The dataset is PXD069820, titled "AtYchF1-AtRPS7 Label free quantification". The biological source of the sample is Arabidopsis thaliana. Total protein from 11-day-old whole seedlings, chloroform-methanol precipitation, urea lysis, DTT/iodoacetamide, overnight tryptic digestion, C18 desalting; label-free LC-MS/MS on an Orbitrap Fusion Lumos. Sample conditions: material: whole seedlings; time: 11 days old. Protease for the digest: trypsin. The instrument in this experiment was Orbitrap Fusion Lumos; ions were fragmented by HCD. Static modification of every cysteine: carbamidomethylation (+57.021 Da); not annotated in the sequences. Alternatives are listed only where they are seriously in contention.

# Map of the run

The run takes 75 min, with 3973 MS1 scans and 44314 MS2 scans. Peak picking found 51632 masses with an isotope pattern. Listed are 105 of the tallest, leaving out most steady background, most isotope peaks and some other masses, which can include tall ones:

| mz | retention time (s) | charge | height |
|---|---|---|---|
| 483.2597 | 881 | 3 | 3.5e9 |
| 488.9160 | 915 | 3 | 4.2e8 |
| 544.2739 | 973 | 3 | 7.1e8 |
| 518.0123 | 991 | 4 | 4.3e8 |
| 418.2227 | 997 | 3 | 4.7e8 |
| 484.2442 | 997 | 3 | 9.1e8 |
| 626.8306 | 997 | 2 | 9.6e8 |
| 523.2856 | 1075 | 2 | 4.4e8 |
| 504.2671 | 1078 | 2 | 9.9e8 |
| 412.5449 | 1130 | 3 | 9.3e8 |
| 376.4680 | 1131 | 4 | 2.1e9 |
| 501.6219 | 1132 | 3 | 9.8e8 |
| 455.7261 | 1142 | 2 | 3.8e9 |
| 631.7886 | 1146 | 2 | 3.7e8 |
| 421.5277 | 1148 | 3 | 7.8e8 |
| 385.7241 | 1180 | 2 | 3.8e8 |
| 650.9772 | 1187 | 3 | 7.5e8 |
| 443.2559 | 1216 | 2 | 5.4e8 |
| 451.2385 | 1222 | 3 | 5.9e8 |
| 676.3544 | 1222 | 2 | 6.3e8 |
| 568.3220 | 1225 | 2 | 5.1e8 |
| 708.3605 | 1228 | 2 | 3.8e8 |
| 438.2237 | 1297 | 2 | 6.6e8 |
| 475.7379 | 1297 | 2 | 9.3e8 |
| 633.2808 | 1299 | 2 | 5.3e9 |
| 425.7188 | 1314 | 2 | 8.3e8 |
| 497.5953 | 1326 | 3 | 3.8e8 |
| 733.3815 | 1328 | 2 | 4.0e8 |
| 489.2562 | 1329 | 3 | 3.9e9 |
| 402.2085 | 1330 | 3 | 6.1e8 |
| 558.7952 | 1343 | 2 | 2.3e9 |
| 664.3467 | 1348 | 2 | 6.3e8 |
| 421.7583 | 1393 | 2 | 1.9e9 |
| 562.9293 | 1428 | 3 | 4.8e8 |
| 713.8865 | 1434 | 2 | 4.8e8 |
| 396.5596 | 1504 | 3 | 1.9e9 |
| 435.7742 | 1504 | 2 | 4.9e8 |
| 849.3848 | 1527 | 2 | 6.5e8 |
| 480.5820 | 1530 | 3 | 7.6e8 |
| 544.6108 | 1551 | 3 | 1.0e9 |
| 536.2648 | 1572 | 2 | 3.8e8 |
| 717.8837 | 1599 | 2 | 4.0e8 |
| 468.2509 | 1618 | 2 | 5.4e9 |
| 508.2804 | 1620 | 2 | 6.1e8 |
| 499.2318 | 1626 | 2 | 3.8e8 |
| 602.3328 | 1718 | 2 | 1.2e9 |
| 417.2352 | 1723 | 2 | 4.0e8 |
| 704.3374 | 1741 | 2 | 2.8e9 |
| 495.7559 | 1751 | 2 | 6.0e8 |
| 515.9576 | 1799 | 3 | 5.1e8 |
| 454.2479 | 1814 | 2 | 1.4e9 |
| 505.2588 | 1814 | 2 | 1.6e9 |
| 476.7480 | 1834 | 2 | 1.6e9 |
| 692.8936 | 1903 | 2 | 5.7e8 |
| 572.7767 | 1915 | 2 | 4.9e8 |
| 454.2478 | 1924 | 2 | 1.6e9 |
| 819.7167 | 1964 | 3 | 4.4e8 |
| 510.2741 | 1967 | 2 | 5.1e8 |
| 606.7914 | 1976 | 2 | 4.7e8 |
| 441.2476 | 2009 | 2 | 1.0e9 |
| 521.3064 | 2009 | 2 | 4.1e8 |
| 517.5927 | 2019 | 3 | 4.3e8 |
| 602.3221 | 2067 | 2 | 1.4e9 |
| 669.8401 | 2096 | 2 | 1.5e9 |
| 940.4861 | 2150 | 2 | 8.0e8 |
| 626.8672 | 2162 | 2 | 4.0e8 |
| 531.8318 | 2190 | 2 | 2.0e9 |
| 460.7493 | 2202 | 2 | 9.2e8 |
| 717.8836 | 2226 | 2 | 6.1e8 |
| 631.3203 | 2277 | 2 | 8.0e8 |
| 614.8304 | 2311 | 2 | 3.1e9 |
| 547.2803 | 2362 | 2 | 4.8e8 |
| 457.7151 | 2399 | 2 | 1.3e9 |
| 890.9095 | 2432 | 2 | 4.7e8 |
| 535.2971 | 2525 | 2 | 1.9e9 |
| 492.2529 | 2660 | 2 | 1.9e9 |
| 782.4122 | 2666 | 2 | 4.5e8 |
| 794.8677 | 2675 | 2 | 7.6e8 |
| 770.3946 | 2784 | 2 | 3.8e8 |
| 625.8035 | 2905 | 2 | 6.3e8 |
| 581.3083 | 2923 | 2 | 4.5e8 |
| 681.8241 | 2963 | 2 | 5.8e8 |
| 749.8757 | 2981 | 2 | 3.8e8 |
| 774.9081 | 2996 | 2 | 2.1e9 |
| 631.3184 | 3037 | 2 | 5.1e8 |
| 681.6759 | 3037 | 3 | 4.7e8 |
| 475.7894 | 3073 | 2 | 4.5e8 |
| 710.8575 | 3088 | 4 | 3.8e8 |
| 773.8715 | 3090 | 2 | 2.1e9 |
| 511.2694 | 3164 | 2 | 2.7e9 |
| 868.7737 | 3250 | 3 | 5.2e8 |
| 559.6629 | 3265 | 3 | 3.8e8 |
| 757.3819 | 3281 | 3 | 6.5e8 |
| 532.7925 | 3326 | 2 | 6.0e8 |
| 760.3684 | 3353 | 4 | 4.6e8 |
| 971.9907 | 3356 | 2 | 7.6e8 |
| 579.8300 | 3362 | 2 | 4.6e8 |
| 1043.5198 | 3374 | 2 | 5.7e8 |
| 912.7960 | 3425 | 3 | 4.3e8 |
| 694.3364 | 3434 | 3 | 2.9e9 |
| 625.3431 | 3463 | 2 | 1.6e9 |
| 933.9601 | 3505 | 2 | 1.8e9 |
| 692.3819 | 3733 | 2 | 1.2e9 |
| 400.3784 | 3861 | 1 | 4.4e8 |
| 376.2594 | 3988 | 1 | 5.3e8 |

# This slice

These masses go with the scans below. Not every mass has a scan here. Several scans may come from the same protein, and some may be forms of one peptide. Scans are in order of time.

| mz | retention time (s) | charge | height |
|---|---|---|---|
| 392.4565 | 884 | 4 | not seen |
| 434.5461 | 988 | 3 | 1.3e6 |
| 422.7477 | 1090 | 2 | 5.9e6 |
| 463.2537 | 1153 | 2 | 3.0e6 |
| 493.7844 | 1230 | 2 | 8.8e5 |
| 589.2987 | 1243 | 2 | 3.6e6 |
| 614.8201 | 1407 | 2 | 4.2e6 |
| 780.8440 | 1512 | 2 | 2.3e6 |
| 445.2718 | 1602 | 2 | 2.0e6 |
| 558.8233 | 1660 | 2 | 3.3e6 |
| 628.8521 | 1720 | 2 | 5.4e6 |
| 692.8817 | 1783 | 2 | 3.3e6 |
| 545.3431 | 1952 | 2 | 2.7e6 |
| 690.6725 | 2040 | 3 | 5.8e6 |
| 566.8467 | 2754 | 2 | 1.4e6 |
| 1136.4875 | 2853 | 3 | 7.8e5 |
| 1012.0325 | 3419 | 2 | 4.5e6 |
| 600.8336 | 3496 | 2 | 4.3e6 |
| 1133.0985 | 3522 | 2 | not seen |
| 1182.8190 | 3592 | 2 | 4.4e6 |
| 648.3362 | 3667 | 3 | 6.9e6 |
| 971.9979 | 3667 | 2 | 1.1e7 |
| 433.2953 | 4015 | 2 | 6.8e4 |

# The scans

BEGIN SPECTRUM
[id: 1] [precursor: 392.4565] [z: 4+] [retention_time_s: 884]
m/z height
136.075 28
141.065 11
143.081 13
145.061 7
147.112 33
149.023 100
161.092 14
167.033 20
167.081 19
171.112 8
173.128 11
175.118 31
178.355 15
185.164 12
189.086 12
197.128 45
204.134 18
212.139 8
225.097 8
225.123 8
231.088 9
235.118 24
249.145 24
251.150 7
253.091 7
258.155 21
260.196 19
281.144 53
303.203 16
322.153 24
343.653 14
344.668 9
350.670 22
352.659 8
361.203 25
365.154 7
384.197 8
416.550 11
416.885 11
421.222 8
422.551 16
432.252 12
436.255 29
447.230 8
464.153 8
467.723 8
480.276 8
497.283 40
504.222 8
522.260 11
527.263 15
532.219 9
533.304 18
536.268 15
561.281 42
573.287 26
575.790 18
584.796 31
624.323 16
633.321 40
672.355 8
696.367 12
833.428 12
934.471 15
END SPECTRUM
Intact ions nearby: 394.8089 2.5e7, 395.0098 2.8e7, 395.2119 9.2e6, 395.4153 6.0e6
Candidate peptides:
* ISTPPHTHYTASVR	99%
Source protein: Glycosyl hydrolase family protein (BGLC3, A0A1P8B9U3)
Peak annotations: y1 at 175.118, y4 at 432.252, y5 at 533.304, y6 at 696.367, y7 at 833.428, y8 at 934.471, y9^2 at 536.268, y10^2 at 584.796, y11^2 at 633.321, y11^3 at 422.551, y9-18^2 at 527.263, y10-18^2 at 575.790, y11-18^2 at 624.323, a2 at 173.128, Imm-Y at 136.075

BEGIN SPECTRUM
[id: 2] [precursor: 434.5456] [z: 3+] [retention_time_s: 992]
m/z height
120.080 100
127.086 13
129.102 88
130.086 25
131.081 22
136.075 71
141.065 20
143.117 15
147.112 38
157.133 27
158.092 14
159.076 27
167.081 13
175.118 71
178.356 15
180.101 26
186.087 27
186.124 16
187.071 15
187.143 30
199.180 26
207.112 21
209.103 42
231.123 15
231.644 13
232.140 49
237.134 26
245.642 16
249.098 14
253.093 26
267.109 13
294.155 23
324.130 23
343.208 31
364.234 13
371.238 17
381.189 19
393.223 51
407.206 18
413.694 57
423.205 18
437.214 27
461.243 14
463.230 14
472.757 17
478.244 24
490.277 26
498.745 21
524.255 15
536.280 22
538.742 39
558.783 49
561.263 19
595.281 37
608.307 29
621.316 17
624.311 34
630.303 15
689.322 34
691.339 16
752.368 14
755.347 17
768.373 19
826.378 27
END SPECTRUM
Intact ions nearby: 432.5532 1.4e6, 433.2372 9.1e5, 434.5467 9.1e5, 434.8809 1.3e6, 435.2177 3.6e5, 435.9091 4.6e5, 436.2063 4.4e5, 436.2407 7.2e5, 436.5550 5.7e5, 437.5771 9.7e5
Candidate peptides:
* ASFAVHQDVDGR	99%
Source protein: Ketol-acid reductoisomerase, chloroplastic (At3g58610, Q05758)
Peak annotations: y1 at 175.118, y2 at 232.140, y5 at 561.263, y6 at 689.322, y7 at 826.378, y7^2 at 413.694, y8^2 at 463.230, y9^2 at 498.745, b2 at 159.076, y1-17 at 158.092, b2-18 at 141.065, a2 at 131.081, Imm-F at 120.080

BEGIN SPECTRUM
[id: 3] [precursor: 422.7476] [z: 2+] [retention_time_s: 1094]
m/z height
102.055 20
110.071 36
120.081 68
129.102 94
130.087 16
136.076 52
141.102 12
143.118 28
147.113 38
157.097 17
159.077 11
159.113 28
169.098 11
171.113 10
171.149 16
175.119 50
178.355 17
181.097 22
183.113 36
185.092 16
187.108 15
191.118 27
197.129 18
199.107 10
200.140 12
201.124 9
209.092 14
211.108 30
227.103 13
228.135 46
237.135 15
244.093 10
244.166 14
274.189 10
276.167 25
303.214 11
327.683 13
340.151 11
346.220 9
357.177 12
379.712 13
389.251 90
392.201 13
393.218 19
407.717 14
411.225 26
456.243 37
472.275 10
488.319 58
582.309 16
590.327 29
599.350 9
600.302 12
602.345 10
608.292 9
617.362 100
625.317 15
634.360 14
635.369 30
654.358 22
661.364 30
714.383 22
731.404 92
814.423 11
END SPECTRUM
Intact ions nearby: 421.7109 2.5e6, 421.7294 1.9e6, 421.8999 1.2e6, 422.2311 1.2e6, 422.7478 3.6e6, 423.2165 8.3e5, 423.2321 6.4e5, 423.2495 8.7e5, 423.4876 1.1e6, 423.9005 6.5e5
Candidate peptides:
* LNEVLTR	99%
Source protein: Small ribosomal subunit protein uS3y (RPS3B, Q9M339) (or a close relative)
Peak annotations: y1 at 175.119, y2 at 276.167, y3 at 389.251, y4 at 488.319, y5 at 617.362, y6 at 731.404, b2 at 228.135, b3 at 357.177, b4 at 456.243, y5-18 at 599.350, y6-17 at 714.383, b2-17 at 211.108, b3-17 at 340.151, a2 at 200.140, Imm-E at 102.055

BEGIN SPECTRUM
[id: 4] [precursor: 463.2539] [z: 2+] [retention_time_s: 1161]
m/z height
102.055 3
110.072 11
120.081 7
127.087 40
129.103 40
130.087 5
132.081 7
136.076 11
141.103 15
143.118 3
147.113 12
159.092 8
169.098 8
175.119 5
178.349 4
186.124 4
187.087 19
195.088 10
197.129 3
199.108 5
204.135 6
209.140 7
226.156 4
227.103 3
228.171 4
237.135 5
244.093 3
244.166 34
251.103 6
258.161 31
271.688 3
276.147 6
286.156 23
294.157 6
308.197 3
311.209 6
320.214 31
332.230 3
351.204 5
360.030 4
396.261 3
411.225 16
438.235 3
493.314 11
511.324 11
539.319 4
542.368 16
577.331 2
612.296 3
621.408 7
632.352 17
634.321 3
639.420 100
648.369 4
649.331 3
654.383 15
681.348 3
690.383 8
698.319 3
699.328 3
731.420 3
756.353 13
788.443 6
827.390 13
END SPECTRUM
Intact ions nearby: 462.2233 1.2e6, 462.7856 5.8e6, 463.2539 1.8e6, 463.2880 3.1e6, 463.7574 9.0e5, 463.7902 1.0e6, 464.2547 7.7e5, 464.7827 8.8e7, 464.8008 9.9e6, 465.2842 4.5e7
Candidate peptides:
* HGVPFVGGR	90%
Source protein: Glycosyl hydrolase family protein (BGLC3, A0A1P8B9U3)
Peak annotations: y1 at 175.119, y6 at 632.352, y7 at 731.420, y8 at 788.443, b2 at 195.088, b3 at 294.157, b3-18 at 276.147, Imm-H at 110.072, Imm-F at 120.081

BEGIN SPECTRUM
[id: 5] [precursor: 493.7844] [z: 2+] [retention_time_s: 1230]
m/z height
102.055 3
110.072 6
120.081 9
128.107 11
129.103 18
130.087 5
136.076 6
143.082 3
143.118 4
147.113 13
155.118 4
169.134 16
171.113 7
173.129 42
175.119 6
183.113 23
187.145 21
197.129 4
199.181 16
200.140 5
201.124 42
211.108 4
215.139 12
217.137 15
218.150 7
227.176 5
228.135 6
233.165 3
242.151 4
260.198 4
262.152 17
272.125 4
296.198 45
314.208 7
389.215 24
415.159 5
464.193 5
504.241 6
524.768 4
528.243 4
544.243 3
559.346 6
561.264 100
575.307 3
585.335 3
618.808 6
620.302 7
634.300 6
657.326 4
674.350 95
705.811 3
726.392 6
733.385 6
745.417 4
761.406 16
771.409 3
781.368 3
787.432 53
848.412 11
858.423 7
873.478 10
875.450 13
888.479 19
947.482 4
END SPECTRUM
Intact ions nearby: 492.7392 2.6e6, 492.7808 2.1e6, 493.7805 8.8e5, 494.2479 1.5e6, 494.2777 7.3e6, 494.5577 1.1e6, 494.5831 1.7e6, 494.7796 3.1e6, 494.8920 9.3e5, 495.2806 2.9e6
Candidate peptides:
* IGAATAVEVR	50%
* anything else	50%
Source protein: Glycosyl hydrolase family protein (BGLC3, A0A1P8B9U3), if the peptide is right
Peak annotations: y1 at 175.119, y7 at 745.417, y9 at 873.478, b2 at 171.113, b3 at 242.151, a2 at 143.118, Imm-E at 102.055
Further peaks fit a co-eluting peptide: VTILGDGNAK (2+), giving y1 at 147.113, b2 at 201.124, y2 at 218.150, b3 at 314.208, y4 at 389.215, y5 at 504.241, y6 at 561.264, y7 at 674.350, y8 at 787.432, y9 at 888.479

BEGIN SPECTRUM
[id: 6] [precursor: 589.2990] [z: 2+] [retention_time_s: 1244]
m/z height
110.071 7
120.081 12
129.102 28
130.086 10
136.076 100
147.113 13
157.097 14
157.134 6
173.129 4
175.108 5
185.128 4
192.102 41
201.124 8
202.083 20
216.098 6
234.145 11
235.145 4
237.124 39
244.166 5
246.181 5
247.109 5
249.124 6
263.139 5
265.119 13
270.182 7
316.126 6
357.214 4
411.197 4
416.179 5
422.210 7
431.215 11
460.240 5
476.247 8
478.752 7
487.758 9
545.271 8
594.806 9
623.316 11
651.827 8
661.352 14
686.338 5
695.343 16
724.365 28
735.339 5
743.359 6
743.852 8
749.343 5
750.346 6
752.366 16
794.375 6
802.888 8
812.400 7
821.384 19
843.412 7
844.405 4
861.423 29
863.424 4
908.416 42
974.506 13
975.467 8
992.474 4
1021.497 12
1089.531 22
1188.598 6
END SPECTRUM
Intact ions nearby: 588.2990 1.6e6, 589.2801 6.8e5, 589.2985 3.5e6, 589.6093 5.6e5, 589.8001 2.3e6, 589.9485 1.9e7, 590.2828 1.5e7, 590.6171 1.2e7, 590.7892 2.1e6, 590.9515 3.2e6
Candidate peptides:
* GVLSCASQEVK	99%
Source protein: Eukaryotic translation initiation factor 3 subunit A (TIF3A1, Q9LD55)
Peak annotations: y1 at 147.113, y2 at 246.181, y6 at 661.352, y7 at 821.384, y7^2 at 411.197, y8 at 908.416, y9 at 1021.497, b2 at 157.097, b3 at 270.182, b4 at 357.214, y1-17 at 130.086, a2 at 129.102, internal ASQE at 416.179

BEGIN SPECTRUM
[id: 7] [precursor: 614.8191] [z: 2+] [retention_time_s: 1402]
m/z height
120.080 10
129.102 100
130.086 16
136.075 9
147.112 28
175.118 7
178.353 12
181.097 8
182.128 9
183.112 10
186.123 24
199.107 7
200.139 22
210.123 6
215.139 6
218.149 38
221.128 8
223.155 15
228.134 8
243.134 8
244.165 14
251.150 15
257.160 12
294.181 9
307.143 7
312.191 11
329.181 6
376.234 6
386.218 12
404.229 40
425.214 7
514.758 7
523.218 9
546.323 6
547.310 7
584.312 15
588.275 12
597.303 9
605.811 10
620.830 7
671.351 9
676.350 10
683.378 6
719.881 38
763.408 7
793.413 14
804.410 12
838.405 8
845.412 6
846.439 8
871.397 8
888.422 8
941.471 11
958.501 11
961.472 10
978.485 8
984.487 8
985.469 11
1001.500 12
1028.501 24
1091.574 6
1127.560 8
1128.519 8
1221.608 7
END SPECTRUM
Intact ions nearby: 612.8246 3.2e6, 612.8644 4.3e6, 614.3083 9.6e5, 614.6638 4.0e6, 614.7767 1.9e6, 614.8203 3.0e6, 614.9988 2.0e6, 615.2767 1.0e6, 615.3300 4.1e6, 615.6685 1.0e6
Candidate peptides:
* HLQSSGLDFPK	99%
Source protein: Ketol-acid reductoisomerase, chloroplastic (At3g58610, Q05758)
Peak annotations: y1 at 147.112, y2 at 244.165, y9 at 978.485, y10 at 1091.574, b2 at 251.150, b8 at 838.405, b9 at 985.469, y1-18 at 129.102, y1-17 at 130.086, y9-17 at 961.472, a2 at 223.155, precursor-18^2 at 605.811, Imm-F at 120.080

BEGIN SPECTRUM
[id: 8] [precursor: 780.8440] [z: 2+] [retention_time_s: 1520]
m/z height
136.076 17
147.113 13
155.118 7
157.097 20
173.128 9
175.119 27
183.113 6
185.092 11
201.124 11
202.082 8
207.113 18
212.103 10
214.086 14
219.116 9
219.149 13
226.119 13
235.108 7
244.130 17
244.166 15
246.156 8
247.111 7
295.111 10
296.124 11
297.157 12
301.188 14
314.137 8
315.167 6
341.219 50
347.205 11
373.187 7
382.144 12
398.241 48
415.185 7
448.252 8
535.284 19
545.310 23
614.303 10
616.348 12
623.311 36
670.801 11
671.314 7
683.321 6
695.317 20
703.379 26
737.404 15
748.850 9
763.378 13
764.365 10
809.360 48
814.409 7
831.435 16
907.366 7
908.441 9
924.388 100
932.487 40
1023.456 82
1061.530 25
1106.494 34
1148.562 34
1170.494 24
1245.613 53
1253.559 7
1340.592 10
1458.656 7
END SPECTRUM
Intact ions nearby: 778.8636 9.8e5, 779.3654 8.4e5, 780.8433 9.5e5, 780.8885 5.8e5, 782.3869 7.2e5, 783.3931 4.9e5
Candidate peptides:
* GVSFM(ox)VDNCSTTAR	99%
Source protein: Ketol-acid reductoisomerase, chloroplastic (At3g58610, Q05758)
Peak annotations: y1 at 175.119, y2 at 246.156, y3 at 347.205, y4 at 448.252, y5 at 535.284, y6 at 695.317, y7 at 809.360, y8 at 924.388, y9 at 1023.456, y10 at 1170.494, b2 at 157.097, b3 at 244.130, y8-17 at 907.366, y10-64 at 1106.494, y11-64 at 1253.559, y12-64 at 1340.592, b3-18 at 226.119, b4-18 at 373.187, precursor-64^2 at 748.850, internal SFM(ox) at 382.144

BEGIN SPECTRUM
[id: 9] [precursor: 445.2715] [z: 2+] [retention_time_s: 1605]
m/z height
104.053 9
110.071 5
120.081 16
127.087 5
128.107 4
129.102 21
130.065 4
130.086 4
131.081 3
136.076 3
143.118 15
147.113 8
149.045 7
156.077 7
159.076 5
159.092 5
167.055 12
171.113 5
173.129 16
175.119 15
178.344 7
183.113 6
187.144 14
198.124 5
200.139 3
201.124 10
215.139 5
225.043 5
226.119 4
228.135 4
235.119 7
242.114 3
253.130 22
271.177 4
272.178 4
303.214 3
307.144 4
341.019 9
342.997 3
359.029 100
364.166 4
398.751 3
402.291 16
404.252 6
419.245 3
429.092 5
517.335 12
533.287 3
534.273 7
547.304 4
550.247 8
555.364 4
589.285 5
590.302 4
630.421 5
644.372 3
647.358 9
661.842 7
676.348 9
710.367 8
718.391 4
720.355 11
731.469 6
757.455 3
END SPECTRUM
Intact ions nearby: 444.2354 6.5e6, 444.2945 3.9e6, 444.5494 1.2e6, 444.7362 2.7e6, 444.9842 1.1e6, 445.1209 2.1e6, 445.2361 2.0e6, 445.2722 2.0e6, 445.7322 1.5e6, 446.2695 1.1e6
Candidate peptides:
* GTTLLSAVK	90%
Source protein: Glycosyl hydrolase family protein (BGLC3, A0A1P8B9U3)
Peak annotations: y1 at 147.113, y4 at 404.252, y5 at 517.335, y6 at 630.421, y7 at 731.469, b2 at 159.076, b7 at 644.372, y1-18 at 129.102, y1-17 at 130.086, b3-18 at 242.114, a2 at 131.081
Further peaks fit a co-eluting peptide: AVGIWGCK (2+), giving b2 at 171.113, b3 at 228.135, y2 at 307.144, y3 at 364.166, y4 at 550.247, y6 at 720.355

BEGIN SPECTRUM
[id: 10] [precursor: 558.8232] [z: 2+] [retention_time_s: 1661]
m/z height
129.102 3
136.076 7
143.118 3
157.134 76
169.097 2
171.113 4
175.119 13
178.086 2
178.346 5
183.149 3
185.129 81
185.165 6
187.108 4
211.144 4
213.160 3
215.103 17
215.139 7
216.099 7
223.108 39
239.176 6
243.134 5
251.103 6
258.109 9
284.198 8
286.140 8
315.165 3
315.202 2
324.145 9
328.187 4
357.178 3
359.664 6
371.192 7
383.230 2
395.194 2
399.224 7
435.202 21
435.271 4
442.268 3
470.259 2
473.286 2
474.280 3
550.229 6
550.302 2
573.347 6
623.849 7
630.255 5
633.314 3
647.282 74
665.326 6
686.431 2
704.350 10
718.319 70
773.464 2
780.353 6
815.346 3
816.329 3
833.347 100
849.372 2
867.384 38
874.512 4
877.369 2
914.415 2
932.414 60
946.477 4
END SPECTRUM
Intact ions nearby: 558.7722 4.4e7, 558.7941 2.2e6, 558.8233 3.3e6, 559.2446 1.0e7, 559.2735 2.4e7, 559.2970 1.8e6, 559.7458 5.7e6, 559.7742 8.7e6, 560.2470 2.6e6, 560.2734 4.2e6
Candidate peptides:
* ELTSLVQK(carb)R	40%
* anything else	60%
Source protein: Small ribosomal subunit protein uS3y (RPS3B, Q9M339) (or a close relative), if the peptide is right
Peak annotations: y1 at 175.119, y3 at 474.280, y4 at 573.347, y5 at 686.431, y6 at 773.464, y7 at 874.512, b2 at 243.134, a2 at 215.139

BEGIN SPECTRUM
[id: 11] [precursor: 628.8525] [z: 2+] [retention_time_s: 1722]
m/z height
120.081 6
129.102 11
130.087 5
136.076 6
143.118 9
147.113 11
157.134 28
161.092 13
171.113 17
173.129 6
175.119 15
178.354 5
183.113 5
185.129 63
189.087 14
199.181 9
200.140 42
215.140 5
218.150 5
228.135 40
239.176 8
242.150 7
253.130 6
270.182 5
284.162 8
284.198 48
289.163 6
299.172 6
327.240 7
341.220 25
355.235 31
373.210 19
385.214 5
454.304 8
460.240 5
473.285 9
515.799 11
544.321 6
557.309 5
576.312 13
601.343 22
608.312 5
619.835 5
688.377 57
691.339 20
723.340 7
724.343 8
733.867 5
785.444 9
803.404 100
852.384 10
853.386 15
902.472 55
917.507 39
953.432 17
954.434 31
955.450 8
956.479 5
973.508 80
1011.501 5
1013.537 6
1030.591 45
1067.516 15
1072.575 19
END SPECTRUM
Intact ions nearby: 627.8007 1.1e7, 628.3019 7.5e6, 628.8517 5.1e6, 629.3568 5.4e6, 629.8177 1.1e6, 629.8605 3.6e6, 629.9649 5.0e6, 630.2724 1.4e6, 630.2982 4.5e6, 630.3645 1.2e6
Candidate peptides:
* ALVAVDSGAAINR	99%
Source protein: Ketol-acid reductoisomerase, chloroplastic (At3g58610, Q05758)
Peak annotations: y1 at 175.119, y2 at 289.163, y4 at 473.285, y5 at 544.321, y6 at 601.343, y7 at 688.377, y8 at 803.404, y9 at 902.472, y10 at 973.508, y11 at 1072.575, b2 at 185.129, b3 at 284.198, b4 at 355.235, b5 at 454.304, y10-17 at 956.479, a2 at 157.134, a4 at 327.240, internal VA-28 at 143.118, internal VA at 171.113, internal IN-28 at 200.140, internal IN at 228.135, internal VAV at 270.182, internal AIN at 299.172

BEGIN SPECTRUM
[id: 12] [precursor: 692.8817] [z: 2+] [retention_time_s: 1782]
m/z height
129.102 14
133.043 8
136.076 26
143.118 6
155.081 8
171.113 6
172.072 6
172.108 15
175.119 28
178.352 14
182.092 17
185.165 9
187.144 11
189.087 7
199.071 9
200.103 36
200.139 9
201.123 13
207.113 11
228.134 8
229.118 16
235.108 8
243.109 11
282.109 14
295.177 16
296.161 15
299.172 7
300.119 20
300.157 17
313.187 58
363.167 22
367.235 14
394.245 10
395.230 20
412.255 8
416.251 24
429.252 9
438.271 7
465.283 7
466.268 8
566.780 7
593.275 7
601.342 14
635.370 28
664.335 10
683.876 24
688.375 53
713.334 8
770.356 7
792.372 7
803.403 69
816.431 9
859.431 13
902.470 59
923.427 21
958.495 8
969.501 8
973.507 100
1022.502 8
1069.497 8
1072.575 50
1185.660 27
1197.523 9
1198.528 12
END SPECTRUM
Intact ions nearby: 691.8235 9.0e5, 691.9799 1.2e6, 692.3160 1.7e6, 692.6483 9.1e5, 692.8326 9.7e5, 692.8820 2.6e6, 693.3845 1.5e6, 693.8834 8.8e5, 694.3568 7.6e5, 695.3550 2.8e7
Against scan 11, the neutral mass is about 128.06 Da heavier. Shared peaks include that scan's y1, y6, y7, y8, y9, y10 and y11. Shifted by that mass: that scan's b2 to 313.187 (b3 here), b3 to 412.255 (b4 here).
Candidate peptides:
* QALVAVDSGAAINR	99%
Source protein: Ketol-acid reductoisomerase, chloroplastic (At3g58610, Q05758)
Peak annotations: y1 at 175.119, y6 at 601.342, y7 at 688.375, y8 at 803.403, y9 at 902.470, y10 at 973.507, y11 at 1072.575, y12 at 1185.660, b2 at 200.103, b3 at 313.187, b4 at 412.255, b2-18 at 182.092, b3-18 at 295.177, b3-17 at 296.161, b4-18 at 394.245, b4-17 at 395.230, b5-18 at 465.283, b5-17 at 466.268, a2 at 172.108, precursor-18^2 at 683.876, internal VA-28 at 143.118, internal VA at 171.113, internal IN-28 at 200.139, internal IN at 228.134, internal AIN at 299.172

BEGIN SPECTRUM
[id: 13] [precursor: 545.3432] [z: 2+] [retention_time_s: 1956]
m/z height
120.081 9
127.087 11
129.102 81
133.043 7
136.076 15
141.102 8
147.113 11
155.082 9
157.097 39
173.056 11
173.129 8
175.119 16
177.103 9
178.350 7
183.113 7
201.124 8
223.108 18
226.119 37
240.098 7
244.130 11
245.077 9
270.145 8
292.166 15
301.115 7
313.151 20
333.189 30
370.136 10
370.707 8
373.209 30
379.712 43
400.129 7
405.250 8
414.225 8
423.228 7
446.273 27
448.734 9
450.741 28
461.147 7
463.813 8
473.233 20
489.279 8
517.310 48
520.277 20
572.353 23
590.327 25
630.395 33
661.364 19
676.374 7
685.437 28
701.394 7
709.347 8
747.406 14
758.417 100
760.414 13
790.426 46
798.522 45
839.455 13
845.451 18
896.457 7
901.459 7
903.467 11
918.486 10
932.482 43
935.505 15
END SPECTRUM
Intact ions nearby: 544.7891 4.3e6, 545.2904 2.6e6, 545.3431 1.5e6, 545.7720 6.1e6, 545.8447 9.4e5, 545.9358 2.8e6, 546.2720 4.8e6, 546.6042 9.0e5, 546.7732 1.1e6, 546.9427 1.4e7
Candidate peptides:
* YKLLGGLAVR	90%
Source protein: Small ribosomal subunit protein uS3y (RPS3B, Q9M339) (or a close relative)
Peak annotations: y1 at 175.119, y6 at 572.353, y7 at 685.437, y8 at 798.522, y9^2 at 463.813, b2 at 292.166, b3 at 405.250, Imm-Y at 136.076

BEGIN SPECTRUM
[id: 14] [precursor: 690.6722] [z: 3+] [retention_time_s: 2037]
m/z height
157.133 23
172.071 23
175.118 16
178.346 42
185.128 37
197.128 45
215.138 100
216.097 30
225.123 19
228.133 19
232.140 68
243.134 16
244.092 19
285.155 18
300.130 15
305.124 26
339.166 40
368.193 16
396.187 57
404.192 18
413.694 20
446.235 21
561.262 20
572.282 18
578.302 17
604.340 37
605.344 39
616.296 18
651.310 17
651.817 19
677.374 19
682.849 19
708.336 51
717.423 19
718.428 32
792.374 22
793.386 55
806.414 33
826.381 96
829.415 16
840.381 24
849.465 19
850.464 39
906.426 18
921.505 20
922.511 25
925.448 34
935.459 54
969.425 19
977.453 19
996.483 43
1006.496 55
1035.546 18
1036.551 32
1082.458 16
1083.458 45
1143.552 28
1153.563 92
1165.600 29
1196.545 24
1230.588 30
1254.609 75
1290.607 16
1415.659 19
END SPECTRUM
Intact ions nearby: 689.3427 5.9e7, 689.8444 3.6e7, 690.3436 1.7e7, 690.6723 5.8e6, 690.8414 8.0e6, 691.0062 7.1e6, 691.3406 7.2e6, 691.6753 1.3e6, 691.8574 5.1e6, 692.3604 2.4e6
Against scan 2, the neutral mass is about 768.38 Da heavier. Recurring here: that scan's y1, y2, y5, y7 and y7^2.
Candidate peptides:
* EINGAGINASFAVHQDVDGR	99%
Source protein: Ketol-acid reductoisomerase, chloroplastic (At3g58610, Q05758)
Peak annotations: y1 at 175.118, y2 at 232.140, y4 at 446.235, y5 at 561.262, y7 at 826.381, y7^2 at 413.694, y8 at 925.448, y9 at 996.483, y10 at 1143.552, y10^2 at 572.282, y11 at 1230.588, y12^2 at 651.310, y13 at 1415.659, y13^2 at 708.336, y15^2 at 793.386, b2 at 243.134, b2-18 at 225.123, b3-18 at 339.166, b4-18 at 396.187, a2 at 215.138, internal ING at 285.155, internal NGAG at 300.130, y12^2+i at 651.817

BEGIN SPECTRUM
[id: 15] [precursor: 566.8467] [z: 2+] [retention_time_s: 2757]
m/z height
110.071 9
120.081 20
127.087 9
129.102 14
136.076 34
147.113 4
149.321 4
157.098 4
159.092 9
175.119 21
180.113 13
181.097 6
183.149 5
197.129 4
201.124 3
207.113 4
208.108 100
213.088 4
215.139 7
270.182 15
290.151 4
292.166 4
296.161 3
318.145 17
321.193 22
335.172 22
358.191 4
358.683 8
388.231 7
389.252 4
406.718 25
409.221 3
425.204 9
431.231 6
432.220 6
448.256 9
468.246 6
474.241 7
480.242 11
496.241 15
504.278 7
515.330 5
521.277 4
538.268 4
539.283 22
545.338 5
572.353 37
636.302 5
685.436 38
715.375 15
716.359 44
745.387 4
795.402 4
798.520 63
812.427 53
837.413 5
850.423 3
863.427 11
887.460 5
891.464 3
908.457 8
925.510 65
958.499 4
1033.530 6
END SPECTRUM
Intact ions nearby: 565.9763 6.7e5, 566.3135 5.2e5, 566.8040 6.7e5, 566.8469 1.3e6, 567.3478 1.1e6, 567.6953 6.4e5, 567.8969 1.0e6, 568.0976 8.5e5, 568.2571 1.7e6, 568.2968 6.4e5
Candidate peptides:
* YK(carb)LLGGLAVR	50%
* (carb)-YKLLGGLAVR	40%
Too few site-determining ions to place the modification firmly.
Source protein: Small ribosomal subunit protein uS3y (RPS3B, Q9M339) (or a close relative)
Peak annotations (first sequence): y1 at 175.119, y5 at 515.330, y6 at 572.353, y7 at 685.436, y8 at 798.520, b2 at 335.172, b3 at 448.256, b2-17 at 318.145, b3-17 at 431.231, Imm-Y at 136.076

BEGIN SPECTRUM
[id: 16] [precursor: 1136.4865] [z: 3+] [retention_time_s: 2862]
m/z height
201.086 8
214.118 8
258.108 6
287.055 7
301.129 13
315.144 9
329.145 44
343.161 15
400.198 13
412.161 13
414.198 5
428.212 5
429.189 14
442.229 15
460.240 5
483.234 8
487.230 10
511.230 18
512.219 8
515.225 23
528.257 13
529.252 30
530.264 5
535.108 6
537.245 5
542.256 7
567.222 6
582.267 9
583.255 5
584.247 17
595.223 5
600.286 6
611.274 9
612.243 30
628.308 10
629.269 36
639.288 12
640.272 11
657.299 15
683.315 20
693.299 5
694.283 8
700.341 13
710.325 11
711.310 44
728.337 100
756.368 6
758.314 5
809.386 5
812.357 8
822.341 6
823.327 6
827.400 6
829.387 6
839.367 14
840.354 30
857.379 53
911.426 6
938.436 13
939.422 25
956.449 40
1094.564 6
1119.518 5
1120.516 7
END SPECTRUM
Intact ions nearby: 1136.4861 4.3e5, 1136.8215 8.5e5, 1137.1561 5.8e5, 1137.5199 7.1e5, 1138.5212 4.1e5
Candidate peptides: no reliable match

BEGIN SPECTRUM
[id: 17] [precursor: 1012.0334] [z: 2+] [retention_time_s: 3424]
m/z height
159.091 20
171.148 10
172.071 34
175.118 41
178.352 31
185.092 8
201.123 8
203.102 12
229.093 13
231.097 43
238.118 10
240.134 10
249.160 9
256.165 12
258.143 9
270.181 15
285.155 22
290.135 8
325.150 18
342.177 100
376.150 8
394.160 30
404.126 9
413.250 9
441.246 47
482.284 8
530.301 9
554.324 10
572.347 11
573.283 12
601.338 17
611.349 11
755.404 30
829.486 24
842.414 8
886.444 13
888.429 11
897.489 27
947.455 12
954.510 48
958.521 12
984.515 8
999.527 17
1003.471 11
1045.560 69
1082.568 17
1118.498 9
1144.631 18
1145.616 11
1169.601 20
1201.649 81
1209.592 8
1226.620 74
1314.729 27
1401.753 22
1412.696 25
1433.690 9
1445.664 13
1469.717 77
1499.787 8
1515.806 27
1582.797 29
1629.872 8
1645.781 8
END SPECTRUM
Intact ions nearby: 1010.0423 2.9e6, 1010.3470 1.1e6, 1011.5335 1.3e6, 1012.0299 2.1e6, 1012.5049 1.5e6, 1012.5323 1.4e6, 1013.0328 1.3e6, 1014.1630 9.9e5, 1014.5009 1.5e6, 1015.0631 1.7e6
Candidate peptides:
* (carb)-QIGVIGWGSQGPAQAQNLR	90%
Source protein: Ketol-acid reductoisomerase, chloroplastic (At3g58610, Q05758)
Peak annotations: y1 at 175.118, y4 at 530.301, y5 at 601.338, y8 at 897.489, y9 at 954.510, y10 at 1082.568, y11 at 1169.601, y12 at 1226.620, y13 at 1412.696, y14 at 1469.717, y15 at 1582.797, b1 at 172.071, b2 at 285.155, b3 at 342.177, b4 at 441.246, b5 at 554.324, b6 at 611.349, y12-17 at 1209.592, b3-17 at 325.150, a4 at 413.250, internal IGV at 270.181, Imm-W at 159.091

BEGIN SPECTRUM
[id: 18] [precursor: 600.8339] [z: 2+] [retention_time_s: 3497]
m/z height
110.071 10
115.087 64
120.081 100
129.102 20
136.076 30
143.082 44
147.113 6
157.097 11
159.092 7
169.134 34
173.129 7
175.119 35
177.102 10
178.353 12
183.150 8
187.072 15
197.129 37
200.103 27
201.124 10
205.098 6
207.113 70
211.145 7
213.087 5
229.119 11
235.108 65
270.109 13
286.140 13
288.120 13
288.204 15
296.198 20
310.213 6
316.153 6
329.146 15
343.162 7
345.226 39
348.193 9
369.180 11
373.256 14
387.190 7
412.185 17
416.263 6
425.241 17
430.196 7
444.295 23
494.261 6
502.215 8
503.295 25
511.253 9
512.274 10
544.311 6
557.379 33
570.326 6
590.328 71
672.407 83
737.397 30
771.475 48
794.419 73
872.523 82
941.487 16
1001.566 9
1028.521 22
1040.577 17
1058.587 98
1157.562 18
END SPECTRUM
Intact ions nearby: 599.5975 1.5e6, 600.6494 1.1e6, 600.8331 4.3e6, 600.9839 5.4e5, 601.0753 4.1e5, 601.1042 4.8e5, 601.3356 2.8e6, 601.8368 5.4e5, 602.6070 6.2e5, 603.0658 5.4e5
Candidate peptides:
* GAEATVNNLAIK	80%
* GAAETVNNLAIK	10%
These differ by one swap of neighbours.
Source protein: Transmembrane protein (AXX17_At5g62590, A0A178UDV8), if the peptide is right
Peak annotations (first sequence): y1 at 147.113, y6 at 672.407, y7 at 771.475, y8 at 872.523, b4 at 329.146, b5 at 430.196, y1-18 at 129.102, b5-18 at 412.185, b6-18 at 511.253
Further peaks fit a co-eluting peptide: AYLPVVESFGFSSQLR (3+), giving y1 at 175.119, b2 at 235.108, y2 at 288.204, b3 at 348.193, y3 at 416.263, y4 at 503.295, b5 at 544.311, y5 at 590.328, y6 at 737.397, y7 at 794.419, y8 at 941.487, y9 at 1028.521, y10 at 1157.562

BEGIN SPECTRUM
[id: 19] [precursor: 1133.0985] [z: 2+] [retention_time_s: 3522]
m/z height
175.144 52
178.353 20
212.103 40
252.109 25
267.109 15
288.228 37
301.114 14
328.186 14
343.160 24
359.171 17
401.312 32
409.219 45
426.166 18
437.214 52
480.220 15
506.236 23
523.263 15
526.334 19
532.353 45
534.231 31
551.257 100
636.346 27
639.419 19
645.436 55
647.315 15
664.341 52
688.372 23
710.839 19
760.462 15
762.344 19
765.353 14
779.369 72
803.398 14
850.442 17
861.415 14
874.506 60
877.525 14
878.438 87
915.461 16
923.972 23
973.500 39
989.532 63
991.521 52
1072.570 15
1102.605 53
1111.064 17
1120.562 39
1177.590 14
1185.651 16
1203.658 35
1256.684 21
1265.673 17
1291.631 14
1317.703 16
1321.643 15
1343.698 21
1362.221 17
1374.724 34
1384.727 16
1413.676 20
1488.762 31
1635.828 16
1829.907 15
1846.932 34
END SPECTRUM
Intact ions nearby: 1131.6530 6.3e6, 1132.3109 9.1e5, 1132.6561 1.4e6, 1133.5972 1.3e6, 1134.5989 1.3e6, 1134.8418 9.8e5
Compared with scan 12, this peptide measures about 880.43 Da heavier. Recurring here: that scan's y7, y8, y10, y11 and y12.
Candidate peptides:
* FDYILTQQALVAVDSGAAINR	90%
Source protein: Ketol-acid reductoisomerase, chloroplastic (At3g58610, Q05758)
Peak annotations: y7 at 688.372, y8 at 803.398, y10 at 973.500, y11 at 1072.570, y12 at 1185.651, y13 at 1256.684, b3 at 426.166, b18-17 at 1846.932

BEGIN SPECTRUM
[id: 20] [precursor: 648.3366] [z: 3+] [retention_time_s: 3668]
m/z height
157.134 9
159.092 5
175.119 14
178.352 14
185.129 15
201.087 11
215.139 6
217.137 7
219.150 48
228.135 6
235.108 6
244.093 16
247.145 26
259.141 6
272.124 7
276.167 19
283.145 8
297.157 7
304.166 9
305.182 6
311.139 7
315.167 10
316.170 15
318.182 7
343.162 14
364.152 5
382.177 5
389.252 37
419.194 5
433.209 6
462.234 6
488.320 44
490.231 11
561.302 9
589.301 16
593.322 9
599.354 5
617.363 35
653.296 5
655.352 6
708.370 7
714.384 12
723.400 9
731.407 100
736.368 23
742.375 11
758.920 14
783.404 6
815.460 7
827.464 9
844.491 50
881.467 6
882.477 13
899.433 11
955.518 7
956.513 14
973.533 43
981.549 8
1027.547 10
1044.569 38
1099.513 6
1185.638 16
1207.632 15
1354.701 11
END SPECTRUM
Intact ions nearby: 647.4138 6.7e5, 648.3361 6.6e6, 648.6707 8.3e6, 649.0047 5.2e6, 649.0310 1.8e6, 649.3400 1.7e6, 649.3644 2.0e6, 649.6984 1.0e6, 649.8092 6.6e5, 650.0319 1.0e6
Relative to scan 3, the neutral mass is about 1098.51 Da heavier. Recurring here: that scan's y1, y2, y3, y4, y5 and y6.
Candidate peptides:
* FVADGVFYAELNEVLTR	99%
Source protein: Small ribosomal subunit protein uS3y (RPS3B, Q9M339) (or a close relative)
Peak annotations: y1 at 175.119, y2 at 276.167, y3 at 389.252, y4 at 488.320, y5 at 617.363, y6 at 731.407, y7 at 844.491, y8 at 973.533, y9 at 1044.569, y10 at 1207.632, y11 at 1354.701, b2 at 247.145, b3 at 318.182, b4 at 433.209, b5 at 490.231, b6 at 589.301, b7 at 736.368, b8 at 899.433, b10 at 1099.513, y2-17 at 259.141, y5-18 at 599.354, y6-17 at 714.384, y7-17 at 827.464, y8-18 at 955.518, y8-17 at 956.513, y9-17 at 1027.547, a2 at 219.150, a5 at 462.234, a6 at 561.302, a7 at 708.370, internal AE at 201.087, internal LT at 215.139, internal LN at 228.135, internal YA at 235.108, internal NE at 244.093, internal DGV at 272.124, internal FY-28 at 283.145, internal GVF at 304.166, internal FY at 311.139, internal NEV at 343.162, internal YAE at 364.152, internal FYA at 382.177, internal DGVF at 419.194
Further peaks fit a co-eluting peptide: LAMLAFLGFVVQHNVTGK (3+), giving b2 at 185.129, y3 at 305.182, b3 at 316.170, y6 at 655.352, y8 at 882.477, y9 at 981.549, y11 at 1185.638

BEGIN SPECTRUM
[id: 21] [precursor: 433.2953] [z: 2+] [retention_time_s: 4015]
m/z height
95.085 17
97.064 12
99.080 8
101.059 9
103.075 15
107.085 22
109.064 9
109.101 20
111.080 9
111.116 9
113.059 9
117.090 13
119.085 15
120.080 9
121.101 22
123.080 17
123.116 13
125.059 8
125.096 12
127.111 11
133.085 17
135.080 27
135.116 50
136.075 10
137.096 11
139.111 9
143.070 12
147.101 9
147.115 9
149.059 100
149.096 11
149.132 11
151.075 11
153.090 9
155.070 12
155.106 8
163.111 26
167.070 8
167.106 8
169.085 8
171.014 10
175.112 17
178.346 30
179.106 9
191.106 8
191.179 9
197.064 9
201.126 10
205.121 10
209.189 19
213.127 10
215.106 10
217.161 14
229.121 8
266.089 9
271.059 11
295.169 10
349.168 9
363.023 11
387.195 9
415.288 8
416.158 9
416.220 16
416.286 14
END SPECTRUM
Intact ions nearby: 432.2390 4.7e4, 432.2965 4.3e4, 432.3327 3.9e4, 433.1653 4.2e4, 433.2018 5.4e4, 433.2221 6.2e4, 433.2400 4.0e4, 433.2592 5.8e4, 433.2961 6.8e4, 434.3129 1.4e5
Candidate peptides: no peptide assigned

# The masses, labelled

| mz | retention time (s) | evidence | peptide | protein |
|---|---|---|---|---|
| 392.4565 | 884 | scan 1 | ISTPPHTHYTASVR | BGLC3 |
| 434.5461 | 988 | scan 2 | ASFAVHQDVDGR | At3g58610 |
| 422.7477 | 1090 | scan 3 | LNEVLTR | RPS3B (or a close relative) |
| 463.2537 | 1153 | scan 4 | HGVPFVGGR | BGLC3 |
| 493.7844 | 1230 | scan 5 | IGAATAVEVR (uncertain) | BGLC3, if the peptide is right |
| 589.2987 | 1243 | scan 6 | GVLSCASQEVK | TIF3A1 |
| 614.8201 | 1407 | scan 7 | HLQSSGLDFPK | At3g58610 |
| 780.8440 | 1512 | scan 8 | GVSFM(ox)VDNCSTTAR | At3g58610 |
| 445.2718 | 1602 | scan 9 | GTTLLSAVK | BGLC3 |
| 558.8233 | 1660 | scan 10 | ELTSLVQK(carb)R (only a guess) | RPS3B (or a close relative), if the peptide is right |
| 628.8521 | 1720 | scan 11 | ALVAVDSGAAINR | At3g58610 |
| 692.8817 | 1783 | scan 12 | QALVAVDSGAAINR | At3g58610 |
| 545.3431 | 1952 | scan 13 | YKLLGGLAVR | RPS3B (or a close relative) |
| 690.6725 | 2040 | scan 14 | EINGAGINASFAVHQDVDGR | At3g58610 |
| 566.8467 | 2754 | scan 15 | YK(carb)LLGGLAVR (site uncertain) | RPS3B (or a close relative) |
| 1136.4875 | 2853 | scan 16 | not assigned | - |
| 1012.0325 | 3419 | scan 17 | (carb)-QIGVIGWGSQGPAQAQNLR | At3g58610 |
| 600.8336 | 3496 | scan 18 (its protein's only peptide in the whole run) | GAEATVNNLAIK (uncertain) | Transmembrane protein (A0A178UDV8), if the peptide is right (rests on one peptide) |
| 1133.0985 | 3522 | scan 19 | FDYILTQQALVAVDSGAAINR | At3g58610 |
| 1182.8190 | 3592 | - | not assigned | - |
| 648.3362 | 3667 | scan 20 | FVADGVFYAELNEVLTR | RPS3B (or a close relative) |
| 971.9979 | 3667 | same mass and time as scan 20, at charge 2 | FVADGVFYAELNEVLTR | RPS3B (or a close relative) |
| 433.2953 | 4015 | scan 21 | not assigned | - |

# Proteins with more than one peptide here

- Scans 1, 4 and 9: 3 peptides of Glycosyl hydrolase family protein (BGLC3, A0A1P8B9U3). These scans cover residues 232-240, 334-347 and 485-493 of its 682 residues. Scan 5 may belong here too.
- Scans 2, 7, 8, 11, 12, 14, 17 and 19: 8 peptides of Ketol-acid reductoisomerase, chloroplastic (At3g58610, Q05758). These scans cover residues 121-139, 226-236, 261-280, 503-516 and 526-546 of its 591 residues.
- Scans 3, 13, 15 and 20: 3 peptides of Small ribosomal subunit protein uS3y (RPS3B, Q9M339). These scans cover residues 11-27 and 107-116 of its 249 residues. Each could also come from a close relative. Scan 10 may belong here too.